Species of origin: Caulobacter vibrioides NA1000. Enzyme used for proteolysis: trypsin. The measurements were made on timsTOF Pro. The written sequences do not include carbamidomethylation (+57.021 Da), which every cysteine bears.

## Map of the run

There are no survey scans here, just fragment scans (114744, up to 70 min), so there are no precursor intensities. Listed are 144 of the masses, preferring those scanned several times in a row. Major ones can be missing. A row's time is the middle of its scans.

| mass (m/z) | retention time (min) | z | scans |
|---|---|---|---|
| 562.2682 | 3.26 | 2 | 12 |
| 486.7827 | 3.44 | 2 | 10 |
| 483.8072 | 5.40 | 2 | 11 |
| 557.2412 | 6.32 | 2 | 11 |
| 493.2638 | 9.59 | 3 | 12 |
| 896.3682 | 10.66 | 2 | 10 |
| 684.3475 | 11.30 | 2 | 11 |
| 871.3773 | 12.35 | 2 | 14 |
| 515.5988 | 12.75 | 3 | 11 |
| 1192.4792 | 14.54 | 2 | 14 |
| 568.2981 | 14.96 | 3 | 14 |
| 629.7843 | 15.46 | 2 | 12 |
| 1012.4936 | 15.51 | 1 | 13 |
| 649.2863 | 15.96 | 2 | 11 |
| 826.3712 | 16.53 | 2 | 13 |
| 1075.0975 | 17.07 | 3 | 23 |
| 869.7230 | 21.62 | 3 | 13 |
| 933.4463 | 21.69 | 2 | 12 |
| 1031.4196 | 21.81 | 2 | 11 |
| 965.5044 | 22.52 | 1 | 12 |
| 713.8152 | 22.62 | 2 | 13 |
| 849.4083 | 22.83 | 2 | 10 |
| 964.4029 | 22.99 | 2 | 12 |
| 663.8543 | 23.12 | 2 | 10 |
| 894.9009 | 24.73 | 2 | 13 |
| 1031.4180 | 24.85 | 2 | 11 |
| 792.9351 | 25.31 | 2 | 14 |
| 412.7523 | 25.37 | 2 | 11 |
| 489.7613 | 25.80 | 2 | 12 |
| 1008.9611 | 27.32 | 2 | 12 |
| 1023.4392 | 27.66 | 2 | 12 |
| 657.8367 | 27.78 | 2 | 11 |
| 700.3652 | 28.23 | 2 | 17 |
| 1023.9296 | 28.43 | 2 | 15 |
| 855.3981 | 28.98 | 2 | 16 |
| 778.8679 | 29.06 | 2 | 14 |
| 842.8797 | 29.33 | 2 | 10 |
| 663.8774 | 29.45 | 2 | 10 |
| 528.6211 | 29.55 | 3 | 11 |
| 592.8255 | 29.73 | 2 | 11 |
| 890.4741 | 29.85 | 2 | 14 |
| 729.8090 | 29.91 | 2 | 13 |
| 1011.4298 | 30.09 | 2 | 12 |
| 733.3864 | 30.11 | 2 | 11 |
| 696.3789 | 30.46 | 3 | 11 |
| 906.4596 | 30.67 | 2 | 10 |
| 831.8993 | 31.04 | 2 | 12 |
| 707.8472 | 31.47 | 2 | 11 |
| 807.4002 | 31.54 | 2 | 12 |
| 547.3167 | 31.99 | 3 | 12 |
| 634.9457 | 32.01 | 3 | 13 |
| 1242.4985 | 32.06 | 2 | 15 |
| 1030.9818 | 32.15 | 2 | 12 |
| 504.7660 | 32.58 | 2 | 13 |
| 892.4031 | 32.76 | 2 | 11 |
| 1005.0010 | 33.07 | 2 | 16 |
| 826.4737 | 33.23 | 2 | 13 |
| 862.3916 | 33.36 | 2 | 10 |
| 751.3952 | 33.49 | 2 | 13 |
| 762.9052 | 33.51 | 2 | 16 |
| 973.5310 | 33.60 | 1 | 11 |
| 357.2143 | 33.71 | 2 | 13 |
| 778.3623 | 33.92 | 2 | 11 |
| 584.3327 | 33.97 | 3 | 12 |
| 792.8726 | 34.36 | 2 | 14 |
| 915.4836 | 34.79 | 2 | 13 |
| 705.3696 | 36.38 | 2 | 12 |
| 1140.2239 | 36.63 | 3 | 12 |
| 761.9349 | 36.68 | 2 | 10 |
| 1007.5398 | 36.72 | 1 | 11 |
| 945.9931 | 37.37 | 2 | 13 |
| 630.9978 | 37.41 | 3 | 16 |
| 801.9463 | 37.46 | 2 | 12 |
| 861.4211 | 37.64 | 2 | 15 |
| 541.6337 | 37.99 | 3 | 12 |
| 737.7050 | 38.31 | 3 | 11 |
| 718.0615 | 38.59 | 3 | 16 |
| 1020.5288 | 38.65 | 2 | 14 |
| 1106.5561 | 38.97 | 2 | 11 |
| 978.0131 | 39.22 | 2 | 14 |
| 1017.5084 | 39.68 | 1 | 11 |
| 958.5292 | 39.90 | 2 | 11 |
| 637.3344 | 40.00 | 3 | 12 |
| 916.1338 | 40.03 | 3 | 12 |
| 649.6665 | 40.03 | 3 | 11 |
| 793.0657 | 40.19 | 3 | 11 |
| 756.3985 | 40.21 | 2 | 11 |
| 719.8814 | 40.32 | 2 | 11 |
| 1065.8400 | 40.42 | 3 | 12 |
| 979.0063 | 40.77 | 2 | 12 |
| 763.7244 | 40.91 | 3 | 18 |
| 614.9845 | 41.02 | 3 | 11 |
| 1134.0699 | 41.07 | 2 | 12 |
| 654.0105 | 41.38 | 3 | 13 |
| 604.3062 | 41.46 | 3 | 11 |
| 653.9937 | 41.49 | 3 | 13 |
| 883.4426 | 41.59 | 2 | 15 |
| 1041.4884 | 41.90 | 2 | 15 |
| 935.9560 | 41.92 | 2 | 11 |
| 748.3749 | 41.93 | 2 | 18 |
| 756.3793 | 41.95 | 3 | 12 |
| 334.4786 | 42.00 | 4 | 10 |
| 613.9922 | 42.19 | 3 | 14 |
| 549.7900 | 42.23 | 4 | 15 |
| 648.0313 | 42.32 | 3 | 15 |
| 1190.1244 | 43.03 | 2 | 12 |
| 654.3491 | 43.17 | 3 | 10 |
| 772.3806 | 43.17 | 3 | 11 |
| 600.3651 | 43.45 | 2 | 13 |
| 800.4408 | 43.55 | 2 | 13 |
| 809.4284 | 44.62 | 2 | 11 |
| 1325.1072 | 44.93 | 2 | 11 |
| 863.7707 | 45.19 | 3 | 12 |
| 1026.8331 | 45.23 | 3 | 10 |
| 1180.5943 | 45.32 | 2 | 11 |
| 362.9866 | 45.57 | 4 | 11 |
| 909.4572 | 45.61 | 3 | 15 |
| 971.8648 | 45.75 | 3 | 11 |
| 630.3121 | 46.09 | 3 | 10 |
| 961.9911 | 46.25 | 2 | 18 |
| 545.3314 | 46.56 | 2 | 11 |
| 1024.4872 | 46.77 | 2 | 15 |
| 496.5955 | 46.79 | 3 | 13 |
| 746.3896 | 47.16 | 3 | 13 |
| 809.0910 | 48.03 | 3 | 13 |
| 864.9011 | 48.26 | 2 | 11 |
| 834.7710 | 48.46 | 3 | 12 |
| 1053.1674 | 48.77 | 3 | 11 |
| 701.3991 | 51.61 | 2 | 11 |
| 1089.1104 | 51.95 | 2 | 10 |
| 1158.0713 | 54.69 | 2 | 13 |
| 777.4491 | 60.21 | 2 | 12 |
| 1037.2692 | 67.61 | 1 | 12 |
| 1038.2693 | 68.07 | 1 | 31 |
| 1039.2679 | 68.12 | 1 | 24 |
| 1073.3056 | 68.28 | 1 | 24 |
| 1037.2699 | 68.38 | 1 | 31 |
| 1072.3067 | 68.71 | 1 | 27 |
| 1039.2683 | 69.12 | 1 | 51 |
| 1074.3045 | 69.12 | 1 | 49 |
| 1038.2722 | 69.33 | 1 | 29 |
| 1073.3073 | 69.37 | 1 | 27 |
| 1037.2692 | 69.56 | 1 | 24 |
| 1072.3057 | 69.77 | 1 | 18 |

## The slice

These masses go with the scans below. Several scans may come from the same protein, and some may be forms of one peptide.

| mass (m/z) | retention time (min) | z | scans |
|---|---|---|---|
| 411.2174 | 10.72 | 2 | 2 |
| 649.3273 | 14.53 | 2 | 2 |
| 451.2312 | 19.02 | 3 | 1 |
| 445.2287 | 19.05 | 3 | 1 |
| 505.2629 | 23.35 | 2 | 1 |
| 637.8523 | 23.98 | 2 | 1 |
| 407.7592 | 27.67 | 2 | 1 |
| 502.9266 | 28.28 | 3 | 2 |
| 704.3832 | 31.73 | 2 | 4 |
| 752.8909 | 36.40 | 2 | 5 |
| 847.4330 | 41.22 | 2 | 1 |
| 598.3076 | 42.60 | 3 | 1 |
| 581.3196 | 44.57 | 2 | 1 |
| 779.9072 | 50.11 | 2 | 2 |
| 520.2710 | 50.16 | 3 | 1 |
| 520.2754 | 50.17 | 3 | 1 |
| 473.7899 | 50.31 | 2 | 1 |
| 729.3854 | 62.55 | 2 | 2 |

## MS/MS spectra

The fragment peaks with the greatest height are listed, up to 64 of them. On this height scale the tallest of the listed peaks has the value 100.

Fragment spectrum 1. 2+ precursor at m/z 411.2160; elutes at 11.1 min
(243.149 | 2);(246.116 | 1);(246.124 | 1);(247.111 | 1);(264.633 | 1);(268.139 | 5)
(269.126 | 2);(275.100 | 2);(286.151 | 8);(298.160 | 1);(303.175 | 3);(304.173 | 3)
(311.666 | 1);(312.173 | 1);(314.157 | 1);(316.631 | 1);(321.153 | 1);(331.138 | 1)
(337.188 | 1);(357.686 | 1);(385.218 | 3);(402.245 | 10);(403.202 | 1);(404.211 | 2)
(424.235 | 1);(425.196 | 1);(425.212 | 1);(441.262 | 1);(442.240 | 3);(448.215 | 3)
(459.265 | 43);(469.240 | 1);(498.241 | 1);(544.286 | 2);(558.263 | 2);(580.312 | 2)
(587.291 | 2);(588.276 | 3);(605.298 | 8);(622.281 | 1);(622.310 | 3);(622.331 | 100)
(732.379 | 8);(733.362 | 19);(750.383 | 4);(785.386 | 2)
Interpreted peaks: {"303.175": "y2", "402.245": "y3", "459.265": "y4", "622.331": "y5", "311.666": "y5^2+", "750.383": "y6", "286.151": "y2-NH3", "385.218": "y3-NH3", "442.240": "y4-NH3", "605.298": "y5-NH3", "733.362": "y6-NH3", "448.215": "internal QYGV"}
Best match: AQYGVQR (prob. 0.99)

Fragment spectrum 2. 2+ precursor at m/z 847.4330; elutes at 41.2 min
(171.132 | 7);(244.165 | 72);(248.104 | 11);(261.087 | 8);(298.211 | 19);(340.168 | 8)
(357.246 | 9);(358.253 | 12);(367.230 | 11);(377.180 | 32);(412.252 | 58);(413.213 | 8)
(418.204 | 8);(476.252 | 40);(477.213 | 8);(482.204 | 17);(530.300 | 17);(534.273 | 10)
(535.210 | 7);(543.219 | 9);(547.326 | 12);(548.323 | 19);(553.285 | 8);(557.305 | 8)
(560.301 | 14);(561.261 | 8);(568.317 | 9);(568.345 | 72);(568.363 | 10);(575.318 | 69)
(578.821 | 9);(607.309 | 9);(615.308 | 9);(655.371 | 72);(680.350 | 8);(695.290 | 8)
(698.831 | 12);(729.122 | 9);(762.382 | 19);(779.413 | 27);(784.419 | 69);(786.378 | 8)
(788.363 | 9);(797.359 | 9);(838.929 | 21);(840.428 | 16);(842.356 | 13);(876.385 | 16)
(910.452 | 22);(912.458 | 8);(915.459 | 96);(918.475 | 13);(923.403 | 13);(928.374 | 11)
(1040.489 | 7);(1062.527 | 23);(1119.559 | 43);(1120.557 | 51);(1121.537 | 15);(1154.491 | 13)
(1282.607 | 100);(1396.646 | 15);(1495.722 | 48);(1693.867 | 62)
Interpreted peaks: {"244.165": "y2", "357.246": "y3", "568.345": "y5", "655.371": "y6", "784.419": "y7", "915.459": "y8", "1062.527": "y9", "1119.559": "y10", "1282.607": "y11", "1396.646": "y12", "698.831": "y12^2+", "1495.722": "y13", "298.211": "b3", "412.252": "b4", "575.318": "b5", "779.413": "b7", "910.452": "b8", "557.305": "b5-H2O", "615.308": "b6-NH3", "762.382": "b7-NH3", "547.326": "a5", "838.929": "prec-NH3^2+", "1693.867": "prec", "377.180": "internal VNY", "476.252": "internal VVNY", "482.204": "internal NYGF", "1120.557": "y10 iso1"}
Best match: VVVNYGFMESPNIPK (prob. 0.99)

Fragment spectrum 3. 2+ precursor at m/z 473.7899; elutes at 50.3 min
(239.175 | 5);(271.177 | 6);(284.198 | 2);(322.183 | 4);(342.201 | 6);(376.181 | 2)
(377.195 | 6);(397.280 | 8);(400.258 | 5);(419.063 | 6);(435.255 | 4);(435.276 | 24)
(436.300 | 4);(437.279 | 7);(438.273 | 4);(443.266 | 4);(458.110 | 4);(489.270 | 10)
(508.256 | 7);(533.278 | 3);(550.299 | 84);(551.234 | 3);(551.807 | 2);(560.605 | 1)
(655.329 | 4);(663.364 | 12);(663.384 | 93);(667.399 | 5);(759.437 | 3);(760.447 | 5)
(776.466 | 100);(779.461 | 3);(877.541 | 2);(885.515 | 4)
Interpreted peaks: {"435.276": "y3", "550.299": "y4", "663.384": "y5", "776.466": "y6", "438.273": "y7^2+", "284.198": "b3", "397.280": "b4", "271.177": "y2-NH3", "533.278": "y4-NH3", "759.437": "y6-NH3", "342.201": "internal LLD", "489.270": "internal LLDF"}
Best match: AVLLDFLR (prob. 0.99)

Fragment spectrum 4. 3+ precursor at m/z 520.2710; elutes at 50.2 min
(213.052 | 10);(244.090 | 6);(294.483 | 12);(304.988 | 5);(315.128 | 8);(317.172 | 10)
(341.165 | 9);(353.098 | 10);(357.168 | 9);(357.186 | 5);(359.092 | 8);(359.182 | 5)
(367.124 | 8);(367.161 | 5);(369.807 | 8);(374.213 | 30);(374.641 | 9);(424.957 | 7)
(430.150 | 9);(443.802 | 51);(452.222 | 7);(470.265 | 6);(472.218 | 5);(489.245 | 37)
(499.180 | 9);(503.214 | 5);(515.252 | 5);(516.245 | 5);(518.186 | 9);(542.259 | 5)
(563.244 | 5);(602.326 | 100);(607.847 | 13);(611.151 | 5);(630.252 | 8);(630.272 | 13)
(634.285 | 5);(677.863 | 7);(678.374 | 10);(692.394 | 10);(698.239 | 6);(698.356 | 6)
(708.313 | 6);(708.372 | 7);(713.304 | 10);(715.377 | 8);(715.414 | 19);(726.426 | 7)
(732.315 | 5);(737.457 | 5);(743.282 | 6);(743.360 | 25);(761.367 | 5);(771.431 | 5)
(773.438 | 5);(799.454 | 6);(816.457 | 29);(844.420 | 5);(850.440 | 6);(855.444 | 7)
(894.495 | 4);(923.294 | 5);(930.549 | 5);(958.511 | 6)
Interpreted peaks: {"374.213": "y3", "489.245": "y4", "602.326": "y5", "715.414": "y6", "816.457": "y7", "244.090": "b3", "630.272": "b7", "743.360": "b8", "844.420": "b9", "357.186": "y3-NH3", "472.218": "y4-NH3", "677.863": "y13-H2O^2+", "678.374": "y13-NH3^2+", "315.128": "internal DAQ"}
Best match: DAGLDSALTLLDAQR (prob. 0.99)

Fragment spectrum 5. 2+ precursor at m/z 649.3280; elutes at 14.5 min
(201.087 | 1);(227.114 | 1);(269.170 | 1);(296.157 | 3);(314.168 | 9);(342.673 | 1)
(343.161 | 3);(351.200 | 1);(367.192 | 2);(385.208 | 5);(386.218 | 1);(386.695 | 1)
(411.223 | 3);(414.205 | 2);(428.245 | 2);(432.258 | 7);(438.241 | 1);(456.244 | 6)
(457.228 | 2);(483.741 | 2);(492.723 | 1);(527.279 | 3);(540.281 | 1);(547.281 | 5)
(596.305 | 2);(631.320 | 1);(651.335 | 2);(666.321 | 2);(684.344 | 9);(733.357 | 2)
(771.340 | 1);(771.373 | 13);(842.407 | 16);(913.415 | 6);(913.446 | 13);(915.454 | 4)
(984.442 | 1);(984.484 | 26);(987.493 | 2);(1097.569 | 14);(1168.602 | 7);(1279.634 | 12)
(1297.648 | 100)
Interpreted peaks: {"432.258": "y4", "547.281": "y5", "684.344": "y6", "342.673": "y6^2+", "771.373": "y7", "842.407": "y8", "913.446": "y9", "457.228": "y9^2+", "984.484": "y10", "1097.569": "y11", "1168.602": "y12", "201.087": "b2", "314.168": "b3", "385.208": "b4", "456.244": "b5", "527.279": "b6", "483.741": "y10-H2O^2+", "540.281": "y11-H2O^2+", "296.157": "b3-H2O", "596.305": "b7-H2O", "733.357": "b8-H2O", "1297.648": "prec"}
Best match: EALAAASHDGVTR (prob. 0.99)

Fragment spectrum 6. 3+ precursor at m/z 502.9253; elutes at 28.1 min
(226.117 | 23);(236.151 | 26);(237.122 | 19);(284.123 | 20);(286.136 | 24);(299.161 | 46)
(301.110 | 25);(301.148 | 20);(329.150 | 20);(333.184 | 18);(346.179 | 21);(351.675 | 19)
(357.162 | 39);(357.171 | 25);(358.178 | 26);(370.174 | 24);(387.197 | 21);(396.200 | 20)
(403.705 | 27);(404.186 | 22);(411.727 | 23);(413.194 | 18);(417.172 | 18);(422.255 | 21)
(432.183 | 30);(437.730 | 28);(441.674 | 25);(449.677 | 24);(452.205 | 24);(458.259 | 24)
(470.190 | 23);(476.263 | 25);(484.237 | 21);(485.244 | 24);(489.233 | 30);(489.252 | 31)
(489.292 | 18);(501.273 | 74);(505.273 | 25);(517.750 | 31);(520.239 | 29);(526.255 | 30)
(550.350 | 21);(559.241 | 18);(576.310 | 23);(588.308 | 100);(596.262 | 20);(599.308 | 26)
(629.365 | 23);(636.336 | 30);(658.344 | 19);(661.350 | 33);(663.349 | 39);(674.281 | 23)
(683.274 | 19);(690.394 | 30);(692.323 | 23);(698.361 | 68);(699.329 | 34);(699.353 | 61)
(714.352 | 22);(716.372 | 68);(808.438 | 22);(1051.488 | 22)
Interpreted peaks: {"489.233": "y4", "588.308": "y5", "716.372": "y6", "1051.488": "y9", "526.255": "y9^2+", "286.136": "b3", "357.171": "b4", "698.361": "y6-H2O", "699.329": "y6-NH3", "517.750": "y9-NH3^2+", "301.148": "internal TAQ"}
Best match: ADVAVYTAQVAQDR (prob. 0.90)

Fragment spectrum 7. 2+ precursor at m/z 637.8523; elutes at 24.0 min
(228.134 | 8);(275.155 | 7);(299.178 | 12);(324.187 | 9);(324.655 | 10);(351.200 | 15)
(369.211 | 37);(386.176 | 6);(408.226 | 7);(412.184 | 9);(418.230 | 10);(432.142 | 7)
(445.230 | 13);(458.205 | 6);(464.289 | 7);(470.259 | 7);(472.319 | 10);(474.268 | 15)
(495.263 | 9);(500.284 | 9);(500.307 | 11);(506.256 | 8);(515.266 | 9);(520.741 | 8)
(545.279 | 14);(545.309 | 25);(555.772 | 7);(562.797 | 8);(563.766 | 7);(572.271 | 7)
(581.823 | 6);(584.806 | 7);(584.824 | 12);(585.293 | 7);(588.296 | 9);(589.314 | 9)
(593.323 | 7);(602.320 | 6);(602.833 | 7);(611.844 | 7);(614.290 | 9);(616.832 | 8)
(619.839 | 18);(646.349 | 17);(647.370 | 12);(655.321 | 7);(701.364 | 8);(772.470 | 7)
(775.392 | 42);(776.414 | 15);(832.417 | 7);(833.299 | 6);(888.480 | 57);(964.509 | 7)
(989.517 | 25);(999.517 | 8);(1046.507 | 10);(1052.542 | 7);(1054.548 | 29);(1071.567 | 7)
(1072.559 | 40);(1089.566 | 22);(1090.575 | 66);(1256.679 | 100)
Interpreted peaks: {"474.268": "y5", "545.309": "y6", "646.349": "y7", "775.392": "y8", "888.480": "y9", "989.517": "y10", "495.263": "y10^2+", "1090.575": "y11", "500.307": "b5", "1071.567": "b11", "1072.559": "y11-H2O", "593.323": "y12-H2O^2+", "369.211": "b4-H2O", "1054.548": "b11-NH3", "445.230": "internal TTLE"}
Best match: ALTTLETAQAAGK (prob. 0.99)

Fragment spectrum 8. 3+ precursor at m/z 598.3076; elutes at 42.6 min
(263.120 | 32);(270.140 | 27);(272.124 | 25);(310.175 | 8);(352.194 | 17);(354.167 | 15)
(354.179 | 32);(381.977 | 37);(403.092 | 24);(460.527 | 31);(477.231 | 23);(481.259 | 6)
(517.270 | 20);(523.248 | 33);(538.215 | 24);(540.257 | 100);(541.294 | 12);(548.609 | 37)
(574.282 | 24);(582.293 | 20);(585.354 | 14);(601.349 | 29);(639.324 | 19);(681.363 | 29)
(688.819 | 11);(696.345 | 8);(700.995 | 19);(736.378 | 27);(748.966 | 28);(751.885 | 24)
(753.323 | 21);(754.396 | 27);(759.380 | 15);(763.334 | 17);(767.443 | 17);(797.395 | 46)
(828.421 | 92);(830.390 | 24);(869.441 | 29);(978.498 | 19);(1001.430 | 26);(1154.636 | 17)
Interpreted peaks: -
Best match: none found

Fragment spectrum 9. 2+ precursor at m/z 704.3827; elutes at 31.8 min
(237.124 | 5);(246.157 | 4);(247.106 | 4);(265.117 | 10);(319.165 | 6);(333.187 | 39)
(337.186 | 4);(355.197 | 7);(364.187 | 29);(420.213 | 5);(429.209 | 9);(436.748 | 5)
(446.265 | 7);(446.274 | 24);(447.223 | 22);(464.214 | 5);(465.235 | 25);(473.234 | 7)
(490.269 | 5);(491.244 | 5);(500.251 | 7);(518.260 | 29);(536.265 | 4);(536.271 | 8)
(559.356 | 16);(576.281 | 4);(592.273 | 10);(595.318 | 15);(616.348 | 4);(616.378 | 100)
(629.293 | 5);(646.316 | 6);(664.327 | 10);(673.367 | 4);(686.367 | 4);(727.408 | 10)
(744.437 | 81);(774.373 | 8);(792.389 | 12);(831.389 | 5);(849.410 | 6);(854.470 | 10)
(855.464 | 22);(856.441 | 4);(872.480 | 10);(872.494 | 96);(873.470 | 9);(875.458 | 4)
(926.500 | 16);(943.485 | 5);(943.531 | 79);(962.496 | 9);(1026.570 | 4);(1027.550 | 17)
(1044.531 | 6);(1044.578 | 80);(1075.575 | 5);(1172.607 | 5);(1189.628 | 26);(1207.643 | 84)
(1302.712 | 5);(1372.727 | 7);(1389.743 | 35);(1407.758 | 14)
Interpreted peaks: {"246.157": "y2", "333.187": "y3", "446.274": "y4", "559.356": "y5", "616.378": "y6", "744.437": "y7", "872.494": "y8", "436.748": "y8^2+", "943.531": "y9", "1044.578": "y10", "1207.643": "y11", "364.187": "b3", "465.235": "b4", "536.271": "b5", "664.327": "b6", "792.389": "b7", "849.410": "b8", "962.496": "b9", "1075.575": "b10", "727.408": "y7-NH3", "855.464": "y8-NH3", "926.500": "y9-NH3", "1026.570": "y10-H2O", "1027.550": "y10-NH3", "1189.628": "y11-H2O", "595.318": "y11-H2O^2+", "1302.712": "y12-H2O", "447.223": "b4-H2O", "518.260": "b5-H2O", "646.316": "b6-H2O", "774.373": "b7-H2O", "1407.758": "prec", "237.124": "internal YT-CO", "247.106": "internal YT-H2O", "265.117": "internal YT", "429.209": "internal TAQQ", "464.214": "internal YTAQ"}
Best match: SLYTAQQGLISAR (prob. 0.99)

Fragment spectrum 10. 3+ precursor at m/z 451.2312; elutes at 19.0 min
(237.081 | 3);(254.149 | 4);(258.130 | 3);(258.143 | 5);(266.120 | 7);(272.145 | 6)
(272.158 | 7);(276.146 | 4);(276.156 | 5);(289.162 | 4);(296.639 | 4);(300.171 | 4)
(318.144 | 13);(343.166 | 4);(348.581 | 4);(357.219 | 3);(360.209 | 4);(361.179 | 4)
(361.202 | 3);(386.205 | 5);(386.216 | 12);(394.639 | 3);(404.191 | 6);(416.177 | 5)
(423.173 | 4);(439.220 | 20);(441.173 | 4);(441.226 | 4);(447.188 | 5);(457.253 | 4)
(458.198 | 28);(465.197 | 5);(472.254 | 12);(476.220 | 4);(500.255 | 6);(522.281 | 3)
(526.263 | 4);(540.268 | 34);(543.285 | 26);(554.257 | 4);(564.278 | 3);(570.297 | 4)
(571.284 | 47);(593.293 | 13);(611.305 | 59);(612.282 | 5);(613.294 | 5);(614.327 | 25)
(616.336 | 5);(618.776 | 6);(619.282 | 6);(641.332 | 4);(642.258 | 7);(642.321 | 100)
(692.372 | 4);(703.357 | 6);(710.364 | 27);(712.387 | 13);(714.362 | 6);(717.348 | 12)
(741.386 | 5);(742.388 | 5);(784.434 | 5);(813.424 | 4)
Interpreted peaks: {"276.156": "y2", "439.220": "y3", "540.268": "y4", "611.305": "y5", "710.364": "y6", "458.198": "b4", "571.284": "b5", "642.321": "b6", "741.386": "b7", "258.143": "y2-H2O", "593.293": "y5-H2O", "692.372": "y6-H2O", "441.173": "b4-NH3", "554.257": "b5-NH3", "543.285": "a5", "614.327": "a6", "465.197": "internal ATYE"}
Best match: ADRDIAVATYEK (prob. 0.99)

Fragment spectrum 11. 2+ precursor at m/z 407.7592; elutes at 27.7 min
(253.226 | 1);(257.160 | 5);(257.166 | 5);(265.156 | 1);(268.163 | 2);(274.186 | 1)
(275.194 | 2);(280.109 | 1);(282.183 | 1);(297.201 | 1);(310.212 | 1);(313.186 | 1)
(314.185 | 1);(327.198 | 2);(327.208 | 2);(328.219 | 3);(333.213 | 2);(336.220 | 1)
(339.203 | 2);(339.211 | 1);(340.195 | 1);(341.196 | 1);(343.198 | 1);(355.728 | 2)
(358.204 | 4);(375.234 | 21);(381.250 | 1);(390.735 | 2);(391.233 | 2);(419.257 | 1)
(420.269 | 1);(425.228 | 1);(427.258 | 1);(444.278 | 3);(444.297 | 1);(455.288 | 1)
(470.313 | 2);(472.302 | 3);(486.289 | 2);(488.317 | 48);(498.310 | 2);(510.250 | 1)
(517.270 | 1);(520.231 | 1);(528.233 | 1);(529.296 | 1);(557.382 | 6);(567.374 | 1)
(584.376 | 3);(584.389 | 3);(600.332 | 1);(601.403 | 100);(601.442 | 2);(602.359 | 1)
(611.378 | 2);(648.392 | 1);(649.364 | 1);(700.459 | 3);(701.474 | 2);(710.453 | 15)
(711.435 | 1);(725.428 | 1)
Interpreted peaks: {"274.186": "y2", "375.234": "y3", "488.317": "y4", "601.403": "y5", "700.459": "y6", "327.198": "b3", "257.160": "y2-NH3", "358.204": "y3-NH3", "470.313": "y4-H2O", "584.376": "y5-NH3", "310.212": "internal ILT-H2O", "328.219": "internal ILT"}
Best match: NVILTVR (prob. 0.99)

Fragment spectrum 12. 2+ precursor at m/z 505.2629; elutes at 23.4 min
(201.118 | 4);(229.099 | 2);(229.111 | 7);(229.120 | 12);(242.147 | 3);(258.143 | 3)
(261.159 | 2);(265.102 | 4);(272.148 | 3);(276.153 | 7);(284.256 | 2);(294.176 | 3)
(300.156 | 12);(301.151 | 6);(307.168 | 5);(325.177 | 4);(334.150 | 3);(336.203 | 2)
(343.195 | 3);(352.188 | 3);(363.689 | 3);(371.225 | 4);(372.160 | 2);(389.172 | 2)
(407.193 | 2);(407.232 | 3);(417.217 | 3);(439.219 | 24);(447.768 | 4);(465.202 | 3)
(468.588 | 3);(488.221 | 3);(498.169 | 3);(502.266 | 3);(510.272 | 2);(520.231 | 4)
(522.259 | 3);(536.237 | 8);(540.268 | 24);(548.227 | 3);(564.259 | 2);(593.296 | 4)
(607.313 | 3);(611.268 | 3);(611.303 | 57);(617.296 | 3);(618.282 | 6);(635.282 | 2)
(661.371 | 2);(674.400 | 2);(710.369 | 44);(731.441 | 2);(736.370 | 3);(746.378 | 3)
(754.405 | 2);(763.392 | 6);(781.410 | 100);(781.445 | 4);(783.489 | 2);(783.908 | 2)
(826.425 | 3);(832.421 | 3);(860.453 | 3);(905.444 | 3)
Compared with scan 10, the neutral mass is about 342.16 Da lighter. Recurring here: that scan's y2, y3, y4, y5 and y6. Moved by the same mass: scan 10's b5 to 229.120 (b2 here), b6 to 300.156 (b3 here).
Interpreted peaks: {"276.153": "y2", "439.219": "y3", "540.268": "y4", "611.303": "y5", "710.369": "y6", "781.410": "y7", "229.120": "b2", "300.156": "b3", "258.143": "y2-H2O", "522.259": "y4-H2O", "593.296": "y5-H2O", "763.392": "y7-H2O", "343.195": "internal AVAT", "465.202": "internal ATYE"}
Best match: DIAVATYEK (prob. 0.99)

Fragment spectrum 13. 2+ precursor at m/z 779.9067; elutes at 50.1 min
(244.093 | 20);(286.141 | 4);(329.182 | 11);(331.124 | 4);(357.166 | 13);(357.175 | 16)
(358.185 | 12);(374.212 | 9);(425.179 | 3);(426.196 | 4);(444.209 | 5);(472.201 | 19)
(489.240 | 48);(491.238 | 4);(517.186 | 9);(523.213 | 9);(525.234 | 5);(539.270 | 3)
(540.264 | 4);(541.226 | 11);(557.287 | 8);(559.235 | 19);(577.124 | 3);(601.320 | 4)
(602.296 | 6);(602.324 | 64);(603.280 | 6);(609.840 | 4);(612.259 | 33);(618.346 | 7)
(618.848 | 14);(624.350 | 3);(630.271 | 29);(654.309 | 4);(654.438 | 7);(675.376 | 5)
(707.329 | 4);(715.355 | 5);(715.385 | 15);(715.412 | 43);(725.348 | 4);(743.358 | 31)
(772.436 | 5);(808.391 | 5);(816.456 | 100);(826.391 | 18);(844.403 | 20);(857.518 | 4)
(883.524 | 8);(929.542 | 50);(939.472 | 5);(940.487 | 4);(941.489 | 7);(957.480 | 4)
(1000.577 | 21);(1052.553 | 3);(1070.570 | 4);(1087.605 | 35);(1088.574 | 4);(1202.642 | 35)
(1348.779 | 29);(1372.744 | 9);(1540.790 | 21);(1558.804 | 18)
The same neutral mass as scan 4, at another charge and at about the same time. The peaks in common include that scan's b7, b8, b9, y3, y4, y5, y6 and y7.
Interpreted peaks: {"374.212": "y3", "489.240": "y4", "602.324": "y5", "715.412": "y6", "816.456": "y7", "929.542": "y8", "1000.577": "y9", "1087.605": "y10", "1202.642": "y11", "1372.744": "y13", "244.093": "b3", "357.175": "b4", "472.201": "b5", "559.235": "b6", "630.271": "b7", "743.358": "b8", "844.403": "b9", "957.480": "b10", "1070.570": "b11", "541.226": "b6-H2O", "612.259": "b7-H2O", "725.348": "b8-H2O", "826.391": "b9-H2O", "939.472": "b10-H2O", "1052.553": "b11-H2O", "329.182": "a4", "444.209": "a5", "715.355": "a8", "1558.804": "prec", "286.141": "internal GLD"}
Best match: DAGLDSALTLLDAQR (prob. 0.99)

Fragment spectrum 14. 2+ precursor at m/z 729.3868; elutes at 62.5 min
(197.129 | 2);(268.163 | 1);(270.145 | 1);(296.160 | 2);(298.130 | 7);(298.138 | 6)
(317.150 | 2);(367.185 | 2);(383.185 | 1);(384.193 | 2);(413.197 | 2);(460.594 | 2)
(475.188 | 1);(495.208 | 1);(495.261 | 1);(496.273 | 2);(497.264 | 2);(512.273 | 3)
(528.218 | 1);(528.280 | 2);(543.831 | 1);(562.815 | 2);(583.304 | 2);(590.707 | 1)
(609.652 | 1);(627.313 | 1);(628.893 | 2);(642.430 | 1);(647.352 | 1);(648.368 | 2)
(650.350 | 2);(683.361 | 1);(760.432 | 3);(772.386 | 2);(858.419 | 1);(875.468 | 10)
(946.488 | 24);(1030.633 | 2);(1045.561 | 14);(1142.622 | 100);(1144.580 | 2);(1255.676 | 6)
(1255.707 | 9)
Interpreted peaks: {"647.352": "y5", "760.432": "y6", "875.468": "y7", "946.488": "y8", "1045.561": "y9", "1142.622": "y10", "1255.707": "y11", "413.197": "b4", "512.273": "b5", "583.304": "b6", "858.419": "y7-NH3", "562.815": "y10-H2O^2+", "298.138": "b3-H2O", "197.129": "internal PV", "268.163": "internal PVA", "496.273": "internal PVADL", "627.313": "internal PVADLM"}
Best match: DSLPVADLMDILR (prob. 0.99)

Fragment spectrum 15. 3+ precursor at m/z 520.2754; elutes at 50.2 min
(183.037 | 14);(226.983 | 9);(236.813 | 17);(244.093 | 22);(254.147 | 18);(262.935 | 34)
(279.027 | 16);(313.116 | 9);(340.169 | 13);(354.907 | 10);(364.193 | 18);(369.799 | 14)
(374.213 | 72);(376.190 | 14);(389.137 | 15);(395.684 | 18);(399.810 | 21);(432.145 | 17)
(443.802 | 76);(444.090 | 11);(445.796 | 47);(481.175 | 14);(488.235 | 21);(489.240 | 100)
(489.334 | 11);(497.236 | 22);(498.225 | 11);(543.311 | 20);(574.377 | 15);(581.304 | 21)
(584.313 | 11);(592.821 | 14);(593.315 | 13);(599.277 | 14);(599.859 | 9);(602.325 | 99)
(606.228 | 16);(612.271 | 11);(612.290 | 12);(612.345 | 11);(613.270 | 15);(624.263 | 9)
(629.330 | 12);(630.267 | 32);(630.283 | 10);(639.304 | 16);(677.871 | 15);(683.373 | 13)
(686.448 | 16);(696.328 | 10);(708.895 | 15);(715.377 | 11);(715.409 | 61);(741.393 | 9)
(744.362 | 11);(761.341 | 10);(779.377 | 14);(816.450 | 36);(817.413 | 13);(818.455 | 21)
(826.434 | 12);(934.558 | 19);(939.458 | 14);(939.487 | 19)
The same neutral mass as scan 13, in a different charge state and at about the same time. Shared peaks include that scan's b3, b7, y3, y4, y5, y6 and y7.
Interpreted peaks: {"374.213": "y3", "489.240": "y4", "602.325": "y5", "715.409": "y6", "816.450": "y7", "244.093": "b3", "630.267": "b7", "584.313": "y5-H2O", "592.821": "y11-H2O^2+", "593.315": "y11-NH3^2+", "677.871": "y13-H2O^2+", "939.487": "b10-H2O"}
Best match: DAGLDSALTLLDAQR (prob. 0.99)

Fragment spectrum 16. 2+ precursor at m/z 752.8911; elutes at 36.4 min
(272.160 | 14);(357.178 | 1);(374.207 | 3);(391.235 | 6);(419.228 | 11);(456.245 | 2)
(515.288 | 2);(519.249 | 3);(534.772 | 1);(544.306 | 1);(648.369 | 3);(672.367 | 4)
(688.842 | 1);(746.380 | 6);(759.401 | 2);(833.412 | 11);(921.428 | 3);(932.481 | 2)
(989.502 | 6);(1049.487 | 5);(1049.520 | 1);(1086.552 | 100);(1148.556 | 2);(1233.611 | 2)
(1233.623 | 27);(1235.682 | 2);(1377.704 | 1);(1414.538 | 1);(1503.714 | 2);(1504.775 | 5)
Interpreted peaks: {"519.249": "y4", "746.380": "y7", "833.412": "y8", "932.481": "y9", "989.502": "y10", "1086.552": "y11", "1233.623": "y12", "272.160": "b3", "419.228": "b4", "672.367": "b7", "759.401": "b8", "534.772": "y11-H2O^2+", "391.235": "a4", "1504.775": "prec"}
Best match: SALFPGVSGAVSEQR (prob. 0.99)
Likely co-fragmented peptide: GALDVGASEINEAMK [z=2] - b4 357.178, b5 456.245, y8 921.428, y10 1049.487, y11 1148.556

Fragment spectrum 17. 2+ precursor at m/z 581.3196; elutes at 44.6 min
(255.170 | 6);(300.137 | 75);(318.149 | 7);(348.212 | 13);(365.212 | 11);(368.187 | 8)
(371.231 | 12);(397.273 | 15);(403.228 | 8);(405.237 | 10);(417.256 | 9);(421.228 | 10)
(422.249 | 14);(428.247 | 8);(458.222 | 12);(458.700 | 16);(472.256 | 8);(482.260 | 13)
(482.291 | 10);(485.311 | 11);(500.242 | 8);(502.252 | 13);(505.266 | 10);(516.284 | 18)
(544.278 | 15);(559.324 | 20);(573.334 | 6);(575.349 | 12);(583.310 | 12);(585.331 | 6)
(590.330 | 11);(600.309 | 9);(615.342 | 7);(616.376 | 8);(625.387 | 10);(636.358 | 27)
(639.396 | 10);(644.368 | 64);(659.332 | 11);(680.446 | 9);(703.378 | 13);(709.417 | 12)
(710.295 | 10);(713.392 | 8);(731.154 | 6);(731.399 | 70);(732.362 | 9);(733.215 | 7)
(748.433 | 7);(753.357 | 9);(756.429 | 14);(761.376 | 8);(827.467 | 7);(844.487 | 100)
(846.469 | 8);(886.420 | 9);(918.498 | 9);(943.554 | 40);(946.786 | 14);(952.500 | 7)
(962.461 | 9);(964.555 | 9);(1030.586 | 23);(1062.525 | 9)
Interpreted peaks: {"573.334": "y5", "644.368": "y6", "731.399": "y7", "844.487": "y8", "943.554": "y9", "1030.586": "y10", "318.149": "b3", "713.392": "y7-H2O", "827.467": "y8-NH3", "300.137": "b3-H2O"}
Best match: MSVLSAVEGLR (prob. 0.99)

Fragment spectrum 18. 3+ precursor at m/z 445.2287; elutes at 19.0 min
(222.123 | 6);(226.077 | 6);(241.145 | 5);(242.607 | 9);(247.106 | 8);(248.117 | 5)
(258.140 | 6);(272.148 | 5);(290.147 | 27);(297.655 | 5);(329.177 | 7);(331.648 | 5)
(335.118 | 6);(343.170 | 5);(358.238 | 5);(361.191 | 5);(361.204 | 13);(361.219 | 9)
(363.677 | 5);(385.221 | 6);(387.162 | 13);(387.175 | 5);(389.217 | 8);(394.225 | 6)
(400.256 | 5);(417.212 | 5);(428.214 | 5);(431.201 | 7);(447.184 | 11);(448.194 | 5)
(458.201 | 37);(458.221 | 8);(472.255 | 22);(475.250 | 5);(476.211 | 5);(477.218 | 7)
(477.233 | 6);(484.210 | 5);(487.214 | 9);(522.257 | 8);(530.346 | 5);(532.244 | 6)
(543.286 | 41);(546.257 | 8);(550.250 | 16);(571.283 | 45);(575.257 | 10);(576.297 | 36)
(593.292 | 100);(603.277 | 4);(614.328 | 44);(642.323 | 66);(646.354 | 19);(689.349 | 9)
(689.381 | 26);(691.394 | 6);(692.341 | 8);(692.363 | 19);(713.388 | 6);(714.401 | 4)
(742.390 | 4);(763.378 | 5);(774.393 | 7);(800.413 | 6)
Against scan 10, this peptide measures about 18.01 Da lighter. The peaks in common include scan 10's b4, b5 and b6. Moved by the same mass: that scan's y4 to 522.257, y5 to 593.292, y6 to 692.363.
Interpreted peaks: {"522.257": "y4", "593.292": "y5", "692.363": "y6", "343.170": "b3", "458.201": "b4", "571.283": "b5", "642.323": "b6", "543.286": "a5", "614.328": "a6", "385.221": "internal RDI", "387.162": "internal DRD", "417.212": "internal VAT(-h2o)Y"}
Best match: ADRDIAVAT(-h2o)YEK (prob. 0.60) / ADRDIAVATYE(-h2o)K (prob. 0.25)

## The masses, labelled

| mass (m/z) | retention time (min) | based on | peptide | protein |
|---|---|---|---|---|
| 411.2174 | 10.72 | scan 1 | AQYGVQR | Outer membrane efflux protein (A0A0H3C7Y7) |
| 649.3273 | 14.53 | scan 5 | EALAAASHDGVTR | kup |
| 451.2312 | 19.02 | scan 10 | ADRDIAVATYEK | Outer membrane efflux protein (A0A0H3C7Y7) |
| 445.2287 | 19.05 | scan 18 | ADRDIAVAT(-h2o)YEK (site uncertain) | Outer membrane efflux protein (A0A0H3C7Y7) |
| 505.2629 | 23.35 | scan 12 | DIAVATYEK | Outer membrane efflux protein (A0A0H3C7Y7) |
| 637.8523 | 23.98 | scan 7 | ALTTLETAQAAGK | kup |
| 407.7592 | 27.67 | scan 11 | NVILTVR | kup |
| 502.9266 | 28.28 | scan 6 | ADVAVYTAQVAQDR | Outer membrane efflux protein (A0A0H3C7Y7) |
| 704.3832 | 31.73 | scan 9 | SLYTAQQGLISAR | Outer membrane efflux protein (A0A0H3C7Y7) |
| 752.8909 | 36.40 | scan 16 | SALFPGVSGAVSEQR | Outer membrane efflux protein (A0A0H3C7Y7) |
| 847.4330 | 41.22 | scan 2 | VVVNYGFMESPNIPK | kup |
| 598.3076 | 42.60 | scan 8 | not assigned | - |
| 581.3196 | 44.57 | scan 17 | MSVLSAVEGLR | kup |
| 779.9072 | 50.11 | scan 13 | DAGLDSALTLLDAQR | Outer membrane efflux protein (A0A0H3C7Y7) |
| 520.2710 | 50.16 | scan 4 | DAGLDSALTLLDAQR | Outer membrane efflux protein (A0A0H3C7Y7) |
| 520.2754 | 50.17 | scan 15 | DAGLDSALTLLDAQR | Outer membrane efflux protein (A0A0H3C7Y7) |
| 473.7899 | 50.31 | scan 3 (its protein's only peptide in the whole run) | AVLLDFLR | PaiB transcriptional regulator (A0A0H3C9L4) (rests on one peptide) |
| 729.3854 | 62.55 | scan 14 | DSLPVADLMDILR | kup |

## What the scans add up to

- Scans 1, 4, 6, 9, 10, 12, 13, 15, 16 and 18: 7 peptides of Outer membrane efflux protein (CCNA_00849, A0A0H3C7Y7). These scans cover residues 88-109, 231-244, 363-374 and 419-446 of its 467 residues.
- Scans 2, 5, 7, 11, 14 and 17: 6 peptides of Probable potassium transport system protein Kup (kup, B8GXM1). These scans cover residues 65-77, 153-163, 300-312, 497-509, 548-554 and 579-593 of its 665 residues.